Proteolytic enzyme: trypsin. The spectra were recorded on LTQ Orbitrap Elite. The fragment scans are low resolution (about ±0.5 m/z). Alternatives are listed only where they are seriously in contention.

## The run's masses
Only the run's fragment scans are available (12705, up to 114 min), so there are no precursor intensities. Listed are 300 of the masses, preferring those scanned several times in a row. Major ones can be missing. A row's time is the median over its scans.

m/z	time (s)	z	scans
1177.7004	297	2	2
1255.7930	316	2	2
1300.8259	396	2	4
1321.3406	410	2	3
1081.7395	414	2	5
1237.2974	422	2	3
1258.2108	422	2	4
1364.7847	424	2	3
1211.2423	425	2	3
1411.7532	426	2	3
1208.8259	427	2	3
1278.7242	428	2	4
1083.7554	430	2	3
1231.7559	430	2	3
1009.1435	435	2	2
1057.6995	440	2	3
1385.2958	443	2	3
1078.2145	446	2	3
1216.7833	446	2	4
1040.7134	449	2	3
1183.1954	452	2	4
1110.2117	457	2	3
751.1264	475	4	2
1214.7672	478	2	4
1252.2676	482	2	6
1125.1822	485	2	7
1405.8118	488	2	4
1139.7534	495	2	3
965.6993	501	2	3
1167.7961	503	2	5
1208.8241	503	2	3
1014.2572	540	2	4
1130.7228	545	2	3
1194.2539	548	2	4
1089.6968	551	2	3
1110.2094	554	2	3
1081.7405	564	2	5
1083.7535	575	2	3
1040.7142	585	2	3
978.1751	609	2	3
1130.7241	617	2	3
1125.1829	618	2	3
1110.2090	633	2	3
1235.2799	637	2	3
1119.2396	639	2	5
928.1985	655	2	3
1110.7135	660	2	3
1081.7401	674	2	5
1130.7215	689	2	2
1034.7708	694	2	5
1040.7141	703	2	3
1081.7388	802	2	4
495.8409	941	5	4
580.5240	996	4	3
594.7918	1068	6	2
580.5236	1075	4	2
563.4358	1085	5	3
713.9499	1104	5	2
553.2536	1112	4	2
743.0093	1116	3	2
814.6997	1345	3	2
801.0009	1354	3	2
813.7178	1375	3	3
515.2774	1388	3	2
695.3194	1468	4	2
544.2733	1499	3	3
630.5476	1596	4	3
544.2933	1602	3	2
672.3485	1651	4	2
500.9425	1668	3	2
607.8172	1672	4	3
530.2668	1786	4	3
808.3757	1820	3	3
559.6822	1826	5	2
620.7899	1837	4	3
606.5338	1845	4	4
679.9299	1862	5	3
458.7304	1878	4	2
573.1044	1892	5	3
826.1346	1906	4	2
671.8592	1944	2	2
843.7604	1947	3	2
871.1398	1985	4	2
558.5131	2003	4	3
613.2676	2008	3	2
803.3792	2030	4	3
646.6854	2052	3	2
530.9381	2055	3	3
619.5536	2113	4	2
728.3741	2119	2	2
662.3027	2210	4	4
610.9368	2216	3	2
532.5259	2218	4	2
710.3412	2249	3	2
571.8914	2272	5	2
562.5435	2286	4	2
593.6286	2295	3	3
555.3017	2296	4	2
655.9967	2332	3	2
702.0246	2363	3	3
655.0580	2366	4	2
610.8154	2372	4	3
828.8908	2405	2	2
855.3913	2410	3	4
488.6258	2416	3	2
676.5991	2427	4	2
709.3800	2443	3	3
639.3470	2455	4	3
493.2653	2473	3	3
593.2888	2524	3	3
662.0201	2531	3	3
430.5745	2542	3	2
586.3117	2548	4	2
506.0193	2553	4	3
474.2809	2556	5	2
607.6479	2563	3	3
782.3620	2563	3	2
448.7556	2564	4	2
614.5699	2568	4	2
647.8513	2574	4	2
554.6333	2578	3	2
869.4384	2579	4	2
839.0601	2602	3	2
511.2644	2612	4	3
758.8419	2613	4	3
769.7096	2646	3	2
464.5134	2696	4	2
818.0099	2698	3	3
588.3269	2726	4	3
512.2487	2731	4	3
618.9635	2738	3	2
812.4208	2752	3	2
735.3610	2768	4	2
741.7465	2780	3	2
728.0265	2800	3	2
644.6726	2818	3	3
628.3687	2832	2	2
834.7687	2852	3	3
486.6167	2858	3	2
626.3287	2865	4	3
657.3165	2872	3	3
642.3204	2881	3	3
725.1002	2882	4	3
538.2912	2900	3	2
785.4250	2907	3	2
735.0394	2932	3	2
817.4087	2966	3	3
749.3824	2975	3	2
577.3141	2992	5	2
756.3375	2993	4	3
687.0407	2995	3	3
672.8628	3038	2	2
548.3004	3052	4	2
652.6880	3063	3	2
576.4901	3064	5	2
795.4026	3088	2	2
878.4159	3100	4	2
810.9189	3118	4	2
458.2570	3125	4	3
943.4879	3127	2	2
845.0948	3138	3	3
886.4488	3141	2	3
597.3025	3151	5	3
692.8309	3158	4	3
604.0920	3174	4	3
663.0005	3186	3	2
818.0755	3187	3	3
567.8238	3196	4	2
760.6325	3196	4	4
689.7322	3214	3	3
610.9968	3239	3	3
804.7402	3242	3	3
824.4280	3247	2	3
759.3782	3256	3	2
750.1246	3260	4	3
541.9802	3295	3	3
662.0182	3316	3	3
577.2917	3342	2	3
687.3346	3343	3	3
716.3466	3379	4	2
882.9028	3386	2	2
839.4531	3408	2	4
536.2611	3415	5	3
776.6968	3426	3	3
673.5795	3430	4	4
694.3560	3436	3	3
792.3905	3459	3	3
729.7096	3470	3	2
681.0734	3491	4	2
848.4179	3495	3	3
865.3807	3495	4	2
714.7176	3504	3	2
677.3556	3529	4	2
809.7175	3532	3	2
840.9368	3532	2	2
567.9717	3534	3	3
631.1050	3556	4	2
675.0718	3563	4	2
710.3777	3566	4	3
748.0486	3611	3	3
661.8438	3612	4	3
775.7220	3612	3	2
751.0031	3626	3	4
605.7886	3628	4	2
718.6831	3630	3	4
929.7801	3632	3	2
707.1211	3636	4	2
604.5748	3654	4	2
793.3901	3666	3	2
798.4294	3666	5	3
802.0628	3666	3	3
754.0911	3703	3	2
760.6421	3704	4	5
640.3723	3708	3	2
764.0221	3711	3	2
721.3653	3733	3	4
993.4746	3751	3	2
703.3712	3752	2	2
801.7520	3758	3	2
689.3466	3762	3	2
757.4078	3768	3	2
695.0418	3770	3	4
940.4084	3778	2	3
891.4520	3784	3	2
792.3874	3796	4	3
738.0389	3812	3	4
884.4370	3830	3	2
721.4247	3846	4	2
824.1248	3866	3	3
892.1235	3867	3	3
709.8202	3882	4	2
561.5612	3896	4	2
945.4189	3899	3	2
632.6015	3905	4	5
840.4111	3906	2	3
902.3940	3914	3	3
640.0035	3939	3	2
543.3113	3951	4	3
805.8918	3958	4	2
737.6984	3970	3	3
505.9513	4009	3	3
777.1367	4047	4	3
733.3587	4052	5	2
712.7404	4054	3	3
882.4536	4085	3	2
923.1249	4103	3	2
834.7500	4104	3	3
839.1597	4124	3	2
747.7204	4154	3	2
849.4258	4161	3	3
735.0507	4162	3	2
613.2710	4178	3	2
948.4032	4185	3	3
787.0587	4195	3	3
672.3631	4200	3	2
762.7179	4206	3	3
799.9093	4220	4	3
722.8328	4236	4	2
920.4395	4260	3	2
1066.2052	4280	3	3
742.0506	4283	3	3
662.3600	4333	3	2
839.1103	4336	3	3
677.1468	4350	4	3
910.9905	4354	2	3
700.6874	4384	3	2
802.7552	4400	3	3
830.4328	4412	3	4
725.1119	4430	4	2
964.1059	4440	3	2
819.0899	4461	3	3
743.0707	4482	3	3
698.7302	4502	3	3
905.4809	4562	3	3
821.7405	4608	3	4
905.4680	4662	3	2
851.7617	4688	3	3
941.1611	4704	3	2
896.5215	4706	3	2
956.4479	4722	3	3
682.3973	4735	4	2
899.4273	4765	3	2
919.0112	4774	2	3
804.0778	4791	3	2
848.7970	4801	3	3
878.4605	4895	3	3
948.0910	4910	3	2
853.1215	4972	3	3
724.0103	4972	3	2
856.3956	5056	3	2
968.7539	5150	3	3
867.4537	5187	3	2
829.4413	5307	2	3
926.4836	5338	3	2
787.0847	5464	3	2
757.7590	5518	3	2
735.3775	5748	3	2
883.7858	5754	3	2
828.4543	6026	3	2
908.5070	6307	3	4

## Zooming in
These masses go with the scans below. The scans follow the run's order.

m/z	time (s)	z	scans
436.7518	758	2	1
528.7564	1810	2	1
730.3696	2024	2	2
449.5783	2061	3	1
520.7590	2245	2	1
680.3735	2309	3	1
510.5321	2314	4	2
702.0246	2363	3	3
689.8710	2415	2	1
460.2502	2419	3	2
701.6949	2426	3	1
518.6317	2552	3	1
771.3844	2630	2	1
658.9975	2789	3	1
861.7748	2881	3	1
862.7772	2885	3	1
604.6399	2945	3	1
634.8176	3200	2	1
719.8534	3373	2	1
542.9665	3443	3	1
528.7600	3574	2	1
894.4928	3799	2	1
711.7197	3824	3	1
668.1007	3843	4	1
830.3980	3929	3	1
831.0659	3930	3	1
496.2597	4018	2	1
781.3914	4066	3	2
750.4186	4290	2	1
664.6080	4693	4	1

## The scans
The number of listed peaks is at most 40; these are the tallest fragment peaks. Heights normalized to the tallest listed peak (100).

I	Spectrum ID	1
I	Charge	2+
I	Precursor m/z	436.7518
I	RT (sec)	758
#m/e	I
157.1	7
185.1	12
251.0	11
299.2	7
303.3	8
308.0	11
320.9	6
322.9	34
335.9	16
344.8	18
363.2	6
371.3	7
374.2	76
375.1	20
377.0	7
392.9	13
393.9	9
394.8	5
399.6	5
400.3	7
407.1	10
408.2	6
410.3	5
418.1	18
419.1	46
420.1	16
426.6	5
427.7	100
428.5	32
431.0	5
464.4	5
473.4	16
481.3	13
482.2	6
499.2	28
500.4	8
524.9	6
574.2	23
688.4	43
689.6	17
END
Best candidate: LANTVAQR
Estimated confidence: very high
Could also be: nothing close
Fragment ions:
185.1 → b2
299.2 → b3
303.3 → y2
335.9 → y6-H2O++
344.8 → y6++
374.2 → y3
375.1 → y3 iso1
400.3 → b4
427.7 → precursor-H2O++
473.4 → y4
481.3 → b5-H2O
499.2 → b5
500.4 → b5 iso1
574.2 → y5
688.4 → y6
689.6 → y6 iso1

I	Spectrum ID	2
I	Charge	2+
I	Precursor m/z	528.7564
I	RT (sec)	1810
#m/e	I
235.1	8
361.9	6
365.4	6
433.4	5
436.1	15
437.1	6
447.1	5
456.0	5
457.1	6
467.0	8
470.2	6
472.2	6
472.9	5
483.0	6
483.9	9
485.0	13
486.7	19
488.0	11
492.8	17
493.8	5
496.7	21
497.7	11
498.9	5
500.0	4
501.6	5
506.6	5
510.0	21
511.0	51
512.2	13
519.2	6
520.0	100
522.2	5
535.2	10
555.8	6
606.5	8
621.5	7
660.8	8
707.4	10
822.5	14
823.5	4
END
Best candidate: M[+15.9949]SDTAVAFAK
Estimated confidence: very high
Could also be: nothing close
Fragment ions:
235.1 → b2
365.4 → y3
433.4 → b4-H2O
436.1 → y4
520.0 → precursor-H2O++
522.2 → b5
535.2 → y5
606.5 → y6
621.5 → b6
707.4 → y7
822.5 → y8
823.5 → y8 iso1

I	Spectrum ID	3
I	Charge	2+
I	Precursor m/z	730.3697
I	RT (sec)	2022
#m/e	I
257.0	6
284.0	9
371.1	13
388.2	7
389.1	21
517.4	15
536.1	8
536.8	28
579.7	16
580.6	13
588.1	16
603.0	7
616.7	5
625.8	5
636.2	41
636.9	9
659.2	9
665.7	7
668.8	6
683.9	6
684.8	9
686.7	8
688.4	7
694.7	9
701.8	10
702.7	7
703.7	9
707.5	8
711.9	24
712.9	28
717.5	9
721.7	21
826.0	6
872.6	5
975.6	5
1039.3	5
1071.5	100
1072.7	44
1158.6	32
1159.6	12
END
Best candidate: TSLSPEQEAQ[+0.9840]LQK
Estimated confidence: very high
Could also be: nothing close
Fragment ions:
257.0 → y2-H2O
284.0 → b3-H2O
371.1 → b4-H2O or y3-NH3
388.2 → y3
389.1 → b4
517.4 → y4
579.7 → y10++
588.1 → y5
636.2 → y11++
717.5 → y6
872.6 → b8
1071.5 → y9
1158.6 → y10
1159.6 → y10 iso1

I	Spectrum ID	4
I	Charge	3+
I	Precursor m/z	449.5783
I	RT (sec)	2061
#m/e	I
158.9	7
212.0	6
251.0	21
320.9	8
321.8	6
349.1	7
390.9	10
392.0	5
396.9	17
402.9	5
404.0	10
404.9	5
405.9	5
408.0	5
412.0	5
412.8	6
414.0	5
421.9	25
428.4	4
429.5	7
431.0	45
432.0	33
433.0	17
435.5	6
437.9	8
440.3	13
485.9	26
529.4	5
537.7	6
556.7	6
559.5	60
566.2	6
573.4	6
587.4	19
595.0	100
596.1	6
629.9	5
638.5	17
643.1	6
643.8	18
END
Best candidate: ASAFQTAEIRPR
Estimated confidence: very high
Could also be: nothing close
Fragment ions:
396.9 → y10+++
404.0 → b8++
421.9 → y7++
428.4 → y3
485.9 → y8++
559.5 → y9++
595.0 → y10++
638.5 → y11++

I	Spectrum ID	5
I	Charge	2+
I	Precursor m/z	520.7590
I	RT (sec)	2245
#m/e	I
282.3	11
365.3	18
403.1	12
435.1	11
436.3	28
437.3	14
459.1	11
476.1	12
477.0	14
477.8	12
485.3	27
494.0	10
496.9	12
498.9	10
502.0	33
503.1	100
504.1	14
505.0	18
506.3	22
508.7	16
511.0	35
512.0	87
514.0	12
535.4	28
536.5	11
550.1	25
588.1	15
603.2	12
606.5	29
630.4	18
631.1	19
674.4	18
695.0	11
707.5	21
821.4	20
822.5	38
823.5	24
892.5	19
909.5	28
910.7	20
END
Relative to scan 2, the neutral mass is about 15.99 Da lighter. The peaks in common include scan 2's y3, y4, y5, y6, y7 and y8. Moved by the same mass: that scan's b5 to 506.3.
Best candidate: MSDTAVAFAK
Estimated confidence: very high
Could also be: nothing close
Fragment ions:
365.3 → y3
436.3 → y4
506.3 → b5
512.0 → precursor-H2O++
535.4 → y5
536.5 → y5 iso1
606.5 → y6
707.5 → y7
822.5 → y8
892.5 → y9-NH3
909.5 → y9
910.7 → y9 iso1

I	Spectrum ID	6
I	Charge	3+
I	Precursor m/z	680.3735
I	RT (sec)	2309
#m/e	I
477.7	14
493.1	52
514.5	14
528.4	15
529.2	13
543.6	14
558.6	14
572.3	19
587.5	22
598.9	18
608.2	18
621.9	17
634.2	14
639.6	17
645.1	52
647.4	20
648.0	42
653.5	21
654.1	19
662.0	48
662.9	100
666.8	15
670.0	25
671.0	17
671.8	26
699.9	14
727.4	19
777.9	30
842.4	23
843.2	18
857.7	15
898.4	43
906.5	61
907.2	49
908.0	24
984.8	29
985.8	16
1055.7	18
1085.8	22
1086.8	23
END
Best candidate: VKEEAGLKVTPADITENPK
Estimated confidence: high
Could also be: nothing close
Fragment ions:
493.1 → y9++
528.4 → b10++
543.6 → y10++
670.0 → b13++
727.4 → b7
777.9 → y15++
842.4 → y16++
906.5 → y17++
984.8 → y9
985.8 → y9 iso1
1055.7 → b10
1085.8 → y10

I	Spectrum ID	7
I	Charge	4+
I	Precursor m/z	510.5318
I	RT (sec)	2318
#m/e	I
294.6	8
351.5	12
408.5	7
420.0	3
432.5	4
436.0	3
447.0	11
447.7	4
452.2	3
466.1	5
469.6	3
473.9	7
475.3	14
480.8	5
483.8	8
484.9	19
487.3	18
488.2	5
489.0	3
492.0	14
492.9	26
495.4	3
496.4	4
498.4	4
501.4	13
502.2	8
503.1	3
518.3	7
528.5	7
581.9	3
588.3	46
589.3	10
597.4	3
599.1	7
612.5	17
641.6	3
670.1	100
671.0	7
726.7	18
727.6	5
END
The same neutral mass as scan 6, at another charge and at about the same time. Recurring here: scan 6's b10++, b13++ and y9++.
Best candidate: VKEEAGLKVTPADITENPK
Estimated confidence: high
Could also be: nothing close
Fragment ions:
351.5 → y6++
484.9 → b14+++
487.3 → y4
488.2 → y4 iso1
492.9 → y9++
528.5 → b10++
588.3 → y5
589.3 → y5 iso1
597.4 → b6-NH3
612.5 → b12++
670.1 → b13++
726.7 → b14++

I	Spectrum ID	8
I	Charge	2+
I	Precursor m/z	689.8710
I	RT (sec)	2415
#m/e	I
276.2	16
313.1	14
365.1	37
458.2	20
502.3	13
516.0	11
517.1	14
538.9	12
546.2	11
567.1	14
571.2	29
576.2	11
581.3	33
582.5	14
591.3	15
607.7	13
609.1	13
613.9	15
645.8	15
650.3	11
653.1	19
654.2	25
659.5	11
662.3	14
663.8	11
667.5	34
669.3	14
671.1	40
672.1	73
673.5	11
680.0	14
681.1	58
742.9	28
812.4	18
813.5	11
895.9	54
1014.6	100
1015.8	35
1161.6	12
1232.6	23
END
Best candidate: RTAELIQSDFAK
Estimated confidence: very high
Could also be: nothing close
Fragment ions:
365.1 → y3
458.2 → b4
567.1 → y5
571.2 → b5
581.3 → b10++
681.1 → precursor-H2O++
812.4 → b7
813.5 → b7 iso1
1014.6 → b9
1015.8 → b9 iso1
1161.6 → b10
1232.6 → b11

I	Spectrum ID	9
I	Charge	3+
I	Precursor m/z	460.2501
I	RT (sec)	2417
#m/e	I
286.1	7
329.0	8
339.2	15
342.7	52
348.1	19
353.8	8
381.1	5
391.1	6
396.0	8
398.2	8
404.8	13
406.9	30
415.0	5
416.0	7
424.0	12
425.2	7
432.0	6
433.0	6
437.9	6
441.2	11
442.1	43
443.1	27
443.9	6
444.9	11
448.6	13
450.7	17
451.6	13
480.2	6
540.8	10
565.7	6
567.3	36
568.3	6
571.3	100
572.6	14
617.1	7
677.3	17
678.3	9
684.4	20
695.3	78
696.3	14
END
Best candidate: RTAELIQSDFAK
Estimated confidence: very high
Could also be: nothing close
Fragment ions:
342.7 → b6++
348.1 → y6++ or y3-NH3
404.8 → y7++
406.9 → b7++
441.2 → b4-NH3 or b8-H2O++
480.2 → y4
567.3 → y5
568.3 → y5 iso1
571.3 → b5
677.3 → y6-H2O
678.3 → y6-H2O iso1
684.4 → b6
695.3 → y6
696.3 → y6 iso1

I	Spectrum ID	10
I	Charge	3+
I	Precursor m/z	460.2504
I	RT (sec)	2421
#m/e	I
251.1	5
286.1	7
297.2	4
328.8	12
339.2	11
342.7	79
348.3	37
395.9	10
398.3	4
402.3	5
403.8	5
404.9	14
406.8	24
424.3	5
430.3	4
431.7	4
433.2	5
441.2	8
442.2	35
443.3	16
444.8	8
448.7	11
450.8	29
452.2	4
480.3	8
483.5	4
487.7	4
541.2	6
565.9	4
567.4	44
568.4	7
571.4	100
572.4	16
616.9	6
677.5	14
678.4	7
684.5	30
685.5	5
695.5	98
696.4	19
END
The same precursor as scan 9 and at about the same time. Recurring here: that scan's b5, b6, b6++, b7++, y4, y5, y6 and y7++.
Best candidate: RTAELIQSDFAK
Estimated confidence: very high
Could also be: nothing close
Fragment ions:
342.7 → b6++
348.3 → y6++
395.9 → y7-H2O++
404.9 → y7++
406.8 → b7++
430.3 → a4
441.2 → b4-NH3 or b8-H2O++
480.3 → y4
567.4 → y5
568.4 → y5 iso1
571.4 → b5
572.4 → b5 iso1
616.9 → b11++
677.5 → y6-H2O
684.5 → b6
685.5 → b6 iso1
695.5 → y6
696.4 → y6 iso1

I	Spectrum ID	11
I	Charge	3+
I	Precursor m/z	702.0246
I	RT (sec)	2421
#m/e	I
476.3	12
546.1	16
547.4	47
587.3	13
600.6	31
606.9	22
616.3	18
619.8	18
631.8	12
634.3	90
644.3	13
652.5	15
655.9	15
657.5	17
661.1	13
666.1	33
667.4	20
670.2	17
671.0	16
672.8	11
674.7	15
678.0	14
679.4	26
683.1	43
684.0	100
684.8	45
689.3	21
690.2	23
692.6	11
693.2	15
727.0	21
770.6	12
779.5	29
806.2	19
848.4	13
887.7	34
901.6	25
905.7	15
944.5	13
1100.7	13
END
Best candidate: KINTSEEVAQVGTISAN[+0.9840]GER
Estimated confidence: high
Could also be: nothing close
Fragment ions:
476.3 → y4
547.4 → y5
600.6 → b11++
616.3 → y6-H2O
634.3 → y6
679.4 → b13++
727.0 → b14-H2O++
770.6 → b15-H2O++
779.5 → b15++
806.2 → b16-H2O++
848.4 → y8
901.6 → b8
905.7 → y9
1100.7 → b10

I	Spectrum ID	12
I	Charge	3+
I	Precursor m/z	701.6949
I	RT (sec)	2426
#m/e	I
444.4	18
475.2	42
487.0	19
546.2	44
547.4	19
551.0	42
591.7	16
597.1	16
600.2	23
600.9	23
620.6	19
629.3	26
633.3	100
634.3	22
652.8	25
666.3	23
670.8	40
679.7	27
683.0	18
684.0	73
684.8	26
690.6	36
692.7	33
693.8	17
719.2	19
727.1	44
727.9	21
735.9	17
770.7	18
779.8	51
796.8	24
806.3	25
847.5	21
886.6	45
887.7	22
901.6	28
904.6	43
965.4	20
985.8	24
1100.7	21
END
Against scan 11, this peptide measures about 0.99 Da lighter. Shared peaks include that scan's b11++, b13++ and b15++.
Best candidate: KINTSEEVAQVGTISANGER
Estimated confidence: very high
Could also be: nothing close
Fragment ions:
475.2 → y4
487.0 → b9++
546.2 → y5
547.4 → y5 iso1
551.0 → b10++
600.2 → b11++
629.3 → b12++
633.3 → y6
634.3 → y6 iso1
679.7 → b13++
727.1 → b14-H2O++
735.9 → b14++
779.8 → b15++
847.5 → y8
904.6 → y9

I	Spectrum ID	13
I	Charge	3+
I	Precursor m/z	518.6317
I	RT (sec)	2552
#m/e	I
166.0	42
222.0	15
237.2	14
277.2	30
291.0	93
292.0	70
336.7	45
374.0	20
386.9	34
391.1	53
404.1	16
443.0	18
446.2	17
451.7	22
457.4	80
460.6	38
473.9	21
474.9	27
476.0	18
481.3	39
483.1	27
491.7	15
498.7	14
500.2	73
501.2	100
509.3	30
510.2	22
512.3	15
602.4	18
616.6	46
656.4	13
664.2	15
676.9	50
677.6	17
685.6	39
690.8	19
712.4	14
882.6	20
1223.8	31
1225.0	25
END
Best candidate: IAPDRSLELIDRR
Estimated confidence: very high
Could also be: nothing close
Fragment ions:
277.2 → b5++
336.7 → y5++
386.9 → y9+++
446.2 → y3
457.4 → y11+++
460.6 → b12+++
481.3 → y12+++
498.7 → b9++
501.2 → y8++
685.6 → y11++
690.8 → b12++
882.6 → b8
1223.8 → b11
1225.0 → b11 iso1

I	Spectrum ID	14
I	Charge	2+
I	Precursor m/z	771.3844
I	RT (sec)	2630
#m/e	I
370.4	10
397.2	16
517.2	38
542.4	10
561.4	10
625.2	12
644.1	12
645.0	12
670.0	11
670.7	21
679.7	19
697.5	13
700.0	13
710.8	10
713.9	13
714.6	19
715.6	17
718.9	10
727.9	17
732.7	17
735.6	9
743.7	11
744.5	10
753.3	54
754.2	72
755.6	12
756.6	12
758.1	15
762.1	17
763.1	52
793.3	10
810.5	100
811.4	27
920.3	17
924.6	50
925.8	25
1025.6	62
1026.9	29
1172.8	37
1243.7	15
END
Best candidate: AINAFTNPTTNSYK
Estimated confidence: very high
Could also be: nothing close
Fragment ions:
370.4 → b4
397.2 → y3
517.2 → b5
679.7 → y12++
810.5 → y7
924.6 → y8
925.8 → y8 iso1
1025.6 → y9
1172.8 → y10
1243.7 → y11

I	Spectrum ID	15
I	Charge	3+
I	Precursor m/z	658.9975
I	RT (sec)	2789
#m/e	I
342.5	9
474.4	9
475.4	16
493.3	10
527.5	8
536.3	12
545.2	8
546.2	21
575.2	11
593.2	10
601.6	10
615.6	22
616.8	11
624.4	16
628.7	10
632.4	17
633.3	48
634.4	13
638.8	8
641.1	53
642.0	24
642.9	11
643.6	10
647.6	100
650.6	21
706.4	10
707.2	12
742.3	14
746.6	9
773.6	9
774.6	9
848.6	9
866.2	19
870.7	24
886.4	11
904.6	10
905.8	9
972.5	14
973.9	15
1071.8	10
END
Compared with scan 12, the neutral mass is about 128.09 Da lighter. The peaks in common include that scan's y4, y5, y6 and y9. Shifted by that mass, divided by the ion's charge: scan 12's b11++ to 536.3 (b10++ here), b13++ to 615.6 (b12++ here).
Best candidate: INTSEEVAQVGTISANGER
Estimated confidence: high
Could also be: nothing close
Fragment ions:
475.4 → y4
527.5 → b10-H2O++ or b5-H2O
536.3 → b10++
545.2 → b5
546.2 → y5
615.6 → b12++
633.3 → y6
634.4 → y6 iso1
746.6 → y7
773.6 → b7
904.6 → y9
972.5 → b9

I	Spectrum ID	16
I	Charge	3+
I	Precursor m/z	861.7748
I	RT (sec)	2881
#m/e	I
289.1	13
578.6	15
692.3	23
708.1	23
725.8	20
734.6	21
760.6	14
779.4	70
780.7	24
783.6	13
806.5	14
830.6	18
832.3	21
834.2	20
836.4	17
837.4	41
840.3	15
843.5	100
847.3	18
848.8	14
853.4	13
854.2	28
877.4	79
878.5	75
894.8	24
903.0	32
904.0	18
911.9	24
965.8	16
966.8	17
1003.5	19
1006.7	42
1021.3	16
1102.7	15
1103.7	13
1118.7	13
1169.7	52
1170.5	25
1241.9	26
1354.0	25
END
Best candidate: VYAGGAKDDPQKLAYQVSLSDTTR
Estimated confidence: high
Could also be: nothing close
Fragment ions:
692.3 → y6
708.1 → b14++
779.4 → y7
780.7 → b15-H2O++
853.4 → b16++
854.2 → y15++
877.4 → b9
903.0 → b17++
911.9 → y16++
1006.7 → y9
1102.7 → b11
1169.7 → y10
1354.0 → y12

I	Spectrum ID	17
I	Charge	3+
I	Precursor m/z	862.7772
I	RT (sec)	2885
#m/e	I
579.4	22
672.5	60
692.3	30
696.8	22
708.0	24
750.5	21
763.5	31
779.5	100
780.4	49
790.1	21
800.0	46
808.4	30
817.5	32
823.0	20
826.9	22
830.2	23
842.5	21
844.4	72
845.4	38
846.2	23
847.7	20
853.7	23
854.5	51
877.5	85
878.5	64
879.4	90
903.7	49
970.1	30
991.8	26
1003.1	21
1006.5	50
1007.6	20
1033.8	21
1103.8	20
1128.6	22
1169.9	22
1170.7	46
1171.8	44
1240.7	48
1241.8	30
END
Best candidate: VYAGGAKDDPQKLAYQVSLSDTTR with an M+3 precursor
Estimated confidence: moderate
Could also be: VYAGGAKDDPQ[+0.9840]KLAYQVSLSDTTR with an M+2 precursor (very low)
Fragment ions for the leading candidate:
579.4 → y5
672.5 → b13++
692.3 → y6
708.0 → b14++
779.5 → y7
780.4 → y7 iso1
853.7 → b16++
877.5 → b9
878.5 → y8
1003.1 → b19++
1006.5 → y9
1007.6 → y9 iso1
1240.7 → y11
1241.8 → y11 iso1

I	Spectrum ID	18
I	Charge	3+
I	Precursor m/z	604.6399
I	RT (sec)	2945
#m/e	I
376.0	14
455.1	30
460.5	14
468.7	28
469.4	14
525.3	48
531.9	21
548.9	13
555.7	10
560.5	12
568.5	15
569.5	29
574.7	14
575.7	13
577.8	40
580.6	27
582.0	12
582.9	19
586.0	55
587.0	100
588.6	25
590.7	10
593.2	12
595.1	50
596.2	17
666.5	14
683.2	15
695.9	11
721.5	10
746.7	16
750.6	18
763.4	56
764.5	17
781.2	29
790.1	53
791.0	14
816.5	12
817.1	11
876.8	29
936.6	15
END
Best candidate: RHDGNIGWIDAETIKS
Estimated confidence: very high
Could also be: nothing close
Fragment ions:
376.0 → b7++
525.3 → b9++
531.9 → y9++
560.5 → y10++ or y5-NH3
580.6 → b5
582.9 → b10++
683.2 → b12++
750.6 → b7
763.4 → y7
764.5 → y7 iso1
781.2 → b14-H2O++
790.1 → b14++
876.8 → y8
936.6 → b8

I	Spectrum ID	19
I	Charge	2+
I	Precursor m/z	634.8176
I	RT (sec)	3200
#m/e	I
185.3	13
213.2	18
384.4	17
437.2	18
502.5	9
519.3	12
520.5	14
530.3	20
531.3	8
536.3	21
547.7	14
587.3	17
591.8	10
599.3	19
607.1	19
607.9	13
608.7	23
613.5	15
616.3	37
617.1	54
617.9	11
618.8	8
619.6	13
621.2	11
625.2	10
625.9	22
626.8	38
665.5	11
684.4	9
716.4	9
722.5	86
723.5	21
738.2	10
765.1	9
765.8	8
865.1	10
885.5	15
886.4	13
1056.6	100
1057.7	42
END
Best candidate: LVGNYGEVFDR
Estimated confidence: very high
Could also be: nothing close
Fragment ions:
185.3 → a2
213.2 → b2
384.4 → b4
437.2 → y3
530.3 → b5-NH3
531.3 → b5-NH3 iso1
536.3 → y4
587.3 → b6-NH3
625.9 → precursor-H2O++
665.5 → y5
716.4 → b7-NH3
722.5 → y6
723.5 → y6 iso1
885.5 → y7
1056.6 → y9
1057.7 → y9 iso1

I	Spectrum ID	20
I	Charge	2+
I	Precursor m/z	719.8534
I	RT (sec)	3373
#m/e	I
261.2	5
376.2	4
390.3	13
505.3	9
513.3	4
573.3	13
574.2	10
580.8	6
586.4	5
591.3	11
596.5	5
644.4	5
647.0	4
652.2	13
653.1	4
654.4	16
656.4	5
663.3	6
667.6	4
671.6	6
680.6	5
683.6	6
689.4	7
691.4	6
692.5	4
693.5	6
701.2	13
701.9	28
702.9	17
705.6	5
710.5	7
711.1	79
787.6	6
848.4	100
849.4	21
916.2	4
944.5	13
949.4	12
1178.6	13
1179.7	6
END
Best candidate: IFDNTPVFDTGGR
Estimated confidence: very high
Could also be: nothing close
Fragment ions:
261.2 → b2
376.2 → b3
390.3 → y4
505.3 → y5
573.3 → b5-H2O
591.3 → b5
652.2 → y6
653.1 → y6 iso1
654.4 → y12-H2O++
663.3 → y12++
711.1 → precursor-H2O++
787.6 → b7
848.4 → y8
849.4 → y8 iso1
949.4 → y9
1178.6 → y11
1179.7 → y11 iso1

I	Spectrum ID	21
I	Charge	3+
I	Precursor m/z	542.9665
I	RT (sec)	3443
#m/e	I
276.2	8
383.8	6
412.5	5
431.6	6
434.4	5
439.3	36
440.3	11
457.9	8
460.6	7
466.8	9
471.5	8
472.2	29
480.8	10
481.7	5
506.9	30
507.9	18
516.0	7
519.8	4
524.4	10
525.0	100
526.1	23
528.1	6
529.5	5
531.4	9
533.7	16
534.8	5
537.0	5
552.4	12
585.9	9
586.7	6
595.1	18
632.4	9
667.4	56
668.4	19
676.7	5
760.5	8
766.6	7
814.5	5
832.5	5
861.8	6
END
Best candidate: KLGQLGYTVDLYTR
Estimated confidence: very high
Could also be: nothing close
Fragment ions:
276.2 → y2
383.8 → y6++
434.4 → y7++
439.3 → y3
440.3 → y3 iso1
480.8 → b9++
506.9 → y8-H2O++
516.0 → y8++
552.4 → y4
585.9 → b11-H2O++
595.1 → b11++
667.4 → y5
668.4 → y5 iso1
760.5 → b7
766.6 → y6

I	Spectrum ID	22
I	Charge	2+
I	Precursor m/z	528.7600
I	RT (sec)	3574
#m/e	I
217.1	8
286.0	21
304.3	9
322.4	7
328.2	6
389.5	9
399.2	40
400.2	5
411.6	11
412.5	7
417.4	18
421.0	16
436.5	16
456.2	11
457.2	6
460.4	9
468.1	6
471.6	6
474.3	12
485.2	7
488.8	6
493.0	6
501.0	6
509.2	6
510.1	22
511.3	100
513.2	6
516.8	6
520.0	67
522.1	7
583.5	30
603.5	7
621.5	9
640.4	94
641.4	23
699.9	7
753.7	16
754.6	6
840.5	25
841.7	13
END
Best candidate: DTSLGFNFR
Estimated confidence: very high
Could also be: nothing close
Fragment ions:
217.1 → b2
304.3 → b3
322.4 → y2
399.2 → b4-H2O
400.2 → b4-H2O iso1
417.4 → b4
421.0 → y7++
436.5 → y3
456.2 → b5-H2O
471.6 → y8++
474.3 → b5
520.0 → precursor-H2O++
583.5 → y4
603.5 → b6-H2O
621.5 → b6
640.4 → y5
641.4 → y5 iso1
753.7 → y6
754.6 → y6 iso1
840.5 → y7
841.7 → y7 iso1

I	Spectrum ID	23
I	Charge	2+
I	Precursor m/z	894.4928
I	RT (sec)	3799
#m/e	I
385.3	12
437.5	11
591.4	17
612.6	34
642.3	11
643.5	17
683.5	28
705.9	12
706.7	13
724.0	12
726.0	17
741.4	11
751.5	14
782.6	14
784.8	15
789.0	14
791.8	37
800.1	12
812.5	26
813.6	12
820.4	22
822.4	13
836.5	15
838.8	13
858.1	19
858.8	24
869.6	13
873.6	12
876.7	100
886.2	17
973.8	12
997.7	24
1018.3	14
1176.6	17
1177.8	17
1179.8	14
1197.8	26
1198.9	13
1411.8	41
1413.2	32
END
Best candidate: KAVVTLAEGQSIDVSTGL
Estimated confidence: high
Could also be: nothing close
Fragment ions:
591.4 → y6
612.6 → b6
683.5 → b7
706.7 → b14++
812.5 → b8
813.6 → b8 iso1
869.6 → b9
997.7 → b10
1176.6 → y12
1179.8 → b12-H2O
1197.8 → b12
1198.9 → b12 iso1
1411.8 → b14

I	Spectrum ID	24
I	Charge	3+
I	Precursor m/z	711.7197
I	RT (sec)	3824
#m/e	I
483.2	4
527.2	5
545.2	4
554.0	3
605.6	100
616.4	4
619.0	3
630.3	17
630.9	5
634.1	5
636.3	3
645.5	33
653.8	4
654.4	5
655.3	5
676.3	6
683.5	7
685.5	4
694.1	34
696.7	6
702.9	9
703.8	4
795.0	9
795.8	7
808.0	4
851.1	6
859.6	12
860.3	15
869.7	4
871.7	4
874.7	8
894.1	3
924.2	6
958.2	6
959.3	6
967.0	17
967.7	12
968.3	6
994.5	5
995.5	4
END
Best candidate: SLSKETLDELERQTTALAK
Estimated confidence: high
Could also be: nothing close
Fragment ions:
545.2 → b5
630.3 → y11++
645.5 → y17+++
795.0 → y14++
859.6 → y15++
967.0 → y17++

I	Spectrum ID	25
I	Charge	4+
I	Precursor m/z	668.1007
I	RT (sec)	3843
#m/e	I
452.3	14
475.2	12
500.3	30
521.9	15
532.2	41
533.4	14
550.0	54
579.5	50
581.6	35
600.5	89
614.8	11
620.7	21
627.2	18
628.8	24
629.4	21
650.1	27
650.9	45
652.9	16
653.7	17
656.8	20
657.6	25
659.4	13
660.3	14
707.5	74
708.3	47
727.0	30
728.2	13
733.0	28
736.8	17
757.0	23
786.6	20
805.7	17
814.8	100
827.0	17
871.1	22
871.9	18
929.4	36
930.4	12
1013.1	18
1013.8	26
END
Best candidate: AGNAKSEDGVLDVTLTVPKELGGDGAR
Estimated confidence: high
Could also be: nothing close
Fragment ions:
475.2 → y5
500.3 → y10++
521.9 → b11++
532.2 → y6
533.4 → y6 iso1
550.0 → y11++
579.5 → b12++
600.5 → y12++
628.8 → b13++
656.8 → y13++
707.5 → y14++
757.0 → y15++
786.6 → b16++
814.8 → y16++
871.1 → y17++
929.4 → b10
930.4 → b10 iso1
1013.1 → b20++

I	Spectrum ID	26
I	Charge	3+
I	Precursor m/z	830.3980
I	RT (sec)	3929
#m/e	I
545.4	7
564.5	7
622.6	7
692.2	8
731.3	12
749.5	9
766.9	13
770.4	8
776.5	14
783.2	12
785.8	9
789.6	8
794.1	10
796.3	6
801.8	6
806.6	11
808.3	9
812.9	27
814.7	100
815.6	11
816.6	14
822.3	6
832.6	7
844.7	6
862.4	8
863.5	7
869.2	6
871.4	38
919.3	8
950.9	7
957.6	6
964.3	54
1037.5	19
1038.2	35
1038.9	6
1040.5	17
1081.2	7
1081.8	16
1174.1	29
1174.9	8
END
Best candidate: AADASFWLGEAQYSQGKFNEAAK
Estimated confidence: high
Could also be: nothing close
Fragment ions:
545.4 → b6-H2O
692.2 → y18+++
731.3 → b7-H2O
749.5 → b14++
783.2 → y21+++
785.8 → y14++
814.7 → y15++
862.4 → b8
871.4 → y16++
919.3 → b9
964.3 → y17++
1037.5 → y18++
1081.2 → y19++
1174.1 → y21++

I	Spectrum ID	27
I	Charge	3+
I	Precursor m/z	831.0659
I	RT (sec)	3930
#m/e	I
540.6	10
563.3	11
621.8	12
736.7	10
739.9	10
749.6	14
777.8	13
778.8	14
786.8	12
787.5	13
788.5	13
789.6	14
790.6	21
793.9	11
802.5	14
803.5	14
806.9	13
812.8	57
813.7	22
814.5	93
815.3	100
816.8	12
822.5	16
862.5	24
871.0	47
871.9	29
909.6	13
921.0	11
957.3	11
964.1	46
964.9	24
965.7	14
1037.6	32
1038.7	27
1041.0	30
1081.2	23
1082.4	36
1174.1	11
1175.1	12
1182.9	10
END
Best candidate: AADASFWLGEAQYSQGKFNEAAK with an M+2 precursor
Estimated confidence: high
Could also be: nothing close
Fragment ions:
563.3 → b6
621.8 → y11++
749.6 → b14++
806.9 → y22+++
814.5 → y15++
862.5 → b8
871.0 → y16++
964.1 → y17++
1037.6 → y18++
1081.2 → y19++
1174.1 → y21++

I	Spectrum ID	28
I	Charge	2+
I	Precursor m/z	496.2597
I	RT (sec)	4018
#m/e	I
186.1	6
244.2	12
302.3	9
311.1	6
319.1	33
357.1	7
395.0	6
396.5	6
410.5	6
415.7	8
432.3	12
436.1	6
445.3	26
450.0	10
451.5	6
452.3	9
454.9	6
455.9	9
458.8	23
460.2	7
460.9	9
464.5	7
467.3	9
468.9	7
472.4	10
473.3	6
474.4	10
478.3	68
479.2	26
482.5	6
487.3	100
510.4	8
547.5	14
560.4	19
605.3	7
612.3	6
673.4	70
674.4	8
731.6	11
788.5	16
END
Best candidate: FIALDIDQG
Estimated confidence: very high
Could also be: nothing close
Fragment ions:
186.1 → y2-H2O
319.1 → y3
432.3 → y4
445.3 → b4
487.3 → precursor-H2O++
547.5 → y5
560.4 → b5
673.4 → b6
674.4 → b6 iso1
731.6 → y7
788.5 → b7

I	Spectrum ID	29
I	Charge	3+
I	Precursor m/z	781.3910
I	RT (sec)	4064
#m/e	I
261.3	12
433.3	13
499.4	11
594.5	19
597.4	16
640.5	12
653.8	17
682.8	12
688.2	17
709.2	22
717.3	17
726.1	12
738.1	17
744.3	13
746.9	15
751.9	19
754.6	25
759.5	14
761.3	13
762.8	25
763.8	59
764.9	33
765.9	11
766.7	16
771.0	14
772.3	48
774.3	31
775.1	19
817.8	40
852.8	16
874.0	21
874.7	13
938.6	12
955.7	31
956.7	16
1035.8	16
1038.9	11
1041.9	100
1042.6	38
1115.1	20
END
Best candidate: IFGDYLSGALRNPSAADSQFGR
Estimated confidence: very high
Could also be: nothing close
Fragment ions:
261.3 → b2
433.3 → b4
594.5 → y5
597.4 → b11++
653.8 → y12++
709.2 → y6 or b6
774.3 → y15++
817.8 → y16++ or b16++
874.0 → y17++
938.6 → y9
955.7 → y18++
1041.9 → y20++
1115.1 → y21++

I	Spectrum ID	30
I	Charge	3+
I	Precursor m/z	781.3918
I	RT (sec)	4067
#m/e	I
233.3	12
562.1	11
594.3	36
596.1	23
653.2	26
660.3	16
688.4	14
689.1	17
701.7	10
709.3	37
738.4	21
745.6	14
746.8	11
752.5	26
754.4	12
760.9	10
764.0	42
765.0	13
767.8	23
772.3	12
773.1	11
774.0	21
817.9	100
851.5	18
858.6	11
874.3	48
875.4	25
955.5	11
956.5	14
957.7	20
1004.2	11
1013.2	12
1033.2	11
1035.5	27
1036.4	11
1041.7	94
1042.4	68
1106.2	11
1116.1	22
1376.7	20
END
The same precursor as scan 29 and at about the same time. Recurring here: scan 29's y5, y15++, y17++, y18++ and y20++.
Best candidate: IFGDYLSGALRNPSAADSQFGR
Estimated confidence: very high
Could also be: nothing close
Fragment ions:
594.3 → y5
596.1 → b5
653.2 → y12++
709.3 → y6 or b6
745.6 → y14++
746.8 → b14++
774.0 → y15++
851.5 → y8
874.3 → y17++
955.5 → y18++
1013.2 → y19++
1035.5 → y10
1036.4 → y10 iso1
1041.7 → y20++
1106.2 → y21-H2O++

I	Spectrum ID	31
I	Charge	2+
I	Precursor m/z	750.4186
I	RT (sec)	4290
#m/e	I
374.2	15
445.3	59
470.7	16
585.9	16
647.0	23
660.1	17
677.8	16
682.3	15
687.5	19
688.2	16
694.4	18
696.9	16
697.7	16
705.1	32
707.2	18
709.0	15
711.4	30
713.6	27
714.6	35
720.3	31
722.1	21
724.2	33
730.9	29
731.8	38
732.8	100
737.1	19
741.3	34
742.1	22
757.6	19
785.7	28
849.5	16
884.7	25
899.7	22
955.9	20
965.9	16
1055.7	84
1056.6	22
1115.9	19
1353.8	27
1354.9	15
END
Best candidate: AAELC[+57.0215]AVNILAQVK
Estimated confidence: very high
Could also be: nothing close
Fragment ions:
374.2 → y3
445.3 → y4
687.5 → a7
741.3 → precursor-H2O++
785.7 → y7
884.7 → y8
955.9 → y9
1055.7 → b10
1056.6 → b10 iso1
1115.9 → y10
1353.8 → b13
1354.9 → b13 iso1

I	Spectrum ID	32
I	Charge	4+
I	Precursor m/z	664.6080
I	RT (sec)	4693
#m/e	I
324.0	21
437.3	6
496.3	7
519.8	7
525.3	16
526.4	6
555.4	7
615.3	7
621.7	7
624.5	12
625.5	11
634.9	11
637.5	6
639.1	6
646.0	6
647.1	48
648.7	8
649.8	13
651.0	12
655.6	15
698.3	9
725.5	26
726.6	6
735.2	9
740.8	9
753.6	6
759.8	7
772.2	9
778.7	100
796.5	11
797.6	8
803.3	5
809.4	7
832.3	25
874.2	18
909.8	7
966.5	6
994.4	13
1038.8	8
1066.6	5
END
Best candidate: YC[+57.0215]IQC[+57.0215]GLVKPDALVEIATVAHIGK
Estimated confidence: high
Could also be: nothing close
Fragment ions:
324.0 → b2
519.8 → y10++
525.3 → y5
526.4 → y5 iso1
624.5 → y6
725.5 → y7
726.6 → y7 iso1
740.8 → y21+++
759.8 → b13++
796.5 → y8
809.4 → b14++
874.2 → b15++
994.4 → b8

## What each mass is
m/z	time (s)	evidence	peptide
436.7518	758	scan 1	LANTVAQR
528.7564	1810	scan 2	M[+15.9949]SDTAVAFAK
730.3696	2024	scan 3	TSLSPEQEAQ[+0.9840]LQK
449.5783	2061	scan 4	ASAFQTAEIRPR
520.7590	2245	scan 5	MSDTAVAFAK
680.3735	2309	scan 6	VKEEAGLKVTPADITENPK
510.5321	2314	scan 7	VKEEAGLKVTPADITENPK
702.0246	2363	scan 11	KINTSEEVAQVGTISAN[+0.9840]GER
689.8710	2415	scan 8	RTAELIQSDFAK
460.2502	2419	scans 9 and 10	RTAELIQSDFAK
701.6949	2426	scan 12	KINTSEEVAQVGTISANGER
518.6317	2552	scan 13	IAPDRSLELIDRR
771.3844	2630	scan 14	AINAFTNPTTNSYK
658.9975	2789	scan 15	INTSEEVAQVGTISANGER
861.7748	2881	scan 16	VYAGGAKDDPQKLAYQVSLSDTTR
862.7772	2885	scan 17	VYAGGAKDDPQKLAYQVSLSDTTR with an M+3 precursor (uncertain)
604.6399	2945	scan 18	RHDGNIGWIDAETIKS
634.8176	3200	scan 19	LVGNYGEVFDR
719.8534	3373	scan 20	IFDNTPVFDTGGR
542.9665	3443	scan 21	KLGQLGYTVDLYTR
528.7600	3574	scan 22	DTSLGFNFR
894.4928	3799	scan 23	KAVVTLAEGQSIDVSTGL
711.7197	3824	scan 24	SLSKETLDELERQTTALAK
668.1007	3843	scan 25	AGNAKSEDGVLDVTLTVPKELGGDGAR
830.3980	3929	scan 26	AADASFWLGEAQYSQGKFNEAAK
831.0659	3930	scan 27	AADASFWLGEAQYSQGKFNEAAK with an M+2 precursor
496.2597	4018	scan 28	FIALDIDQG
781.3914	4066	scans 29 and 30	IFGDYLSGALRNPSAADSQFGR
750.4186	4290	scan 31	AAELC[+57.0215]AVNILAQVK
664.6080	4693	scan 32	YC[+57.0215]IQC[+57.0215]GLVKPDALVEIATVAHIGK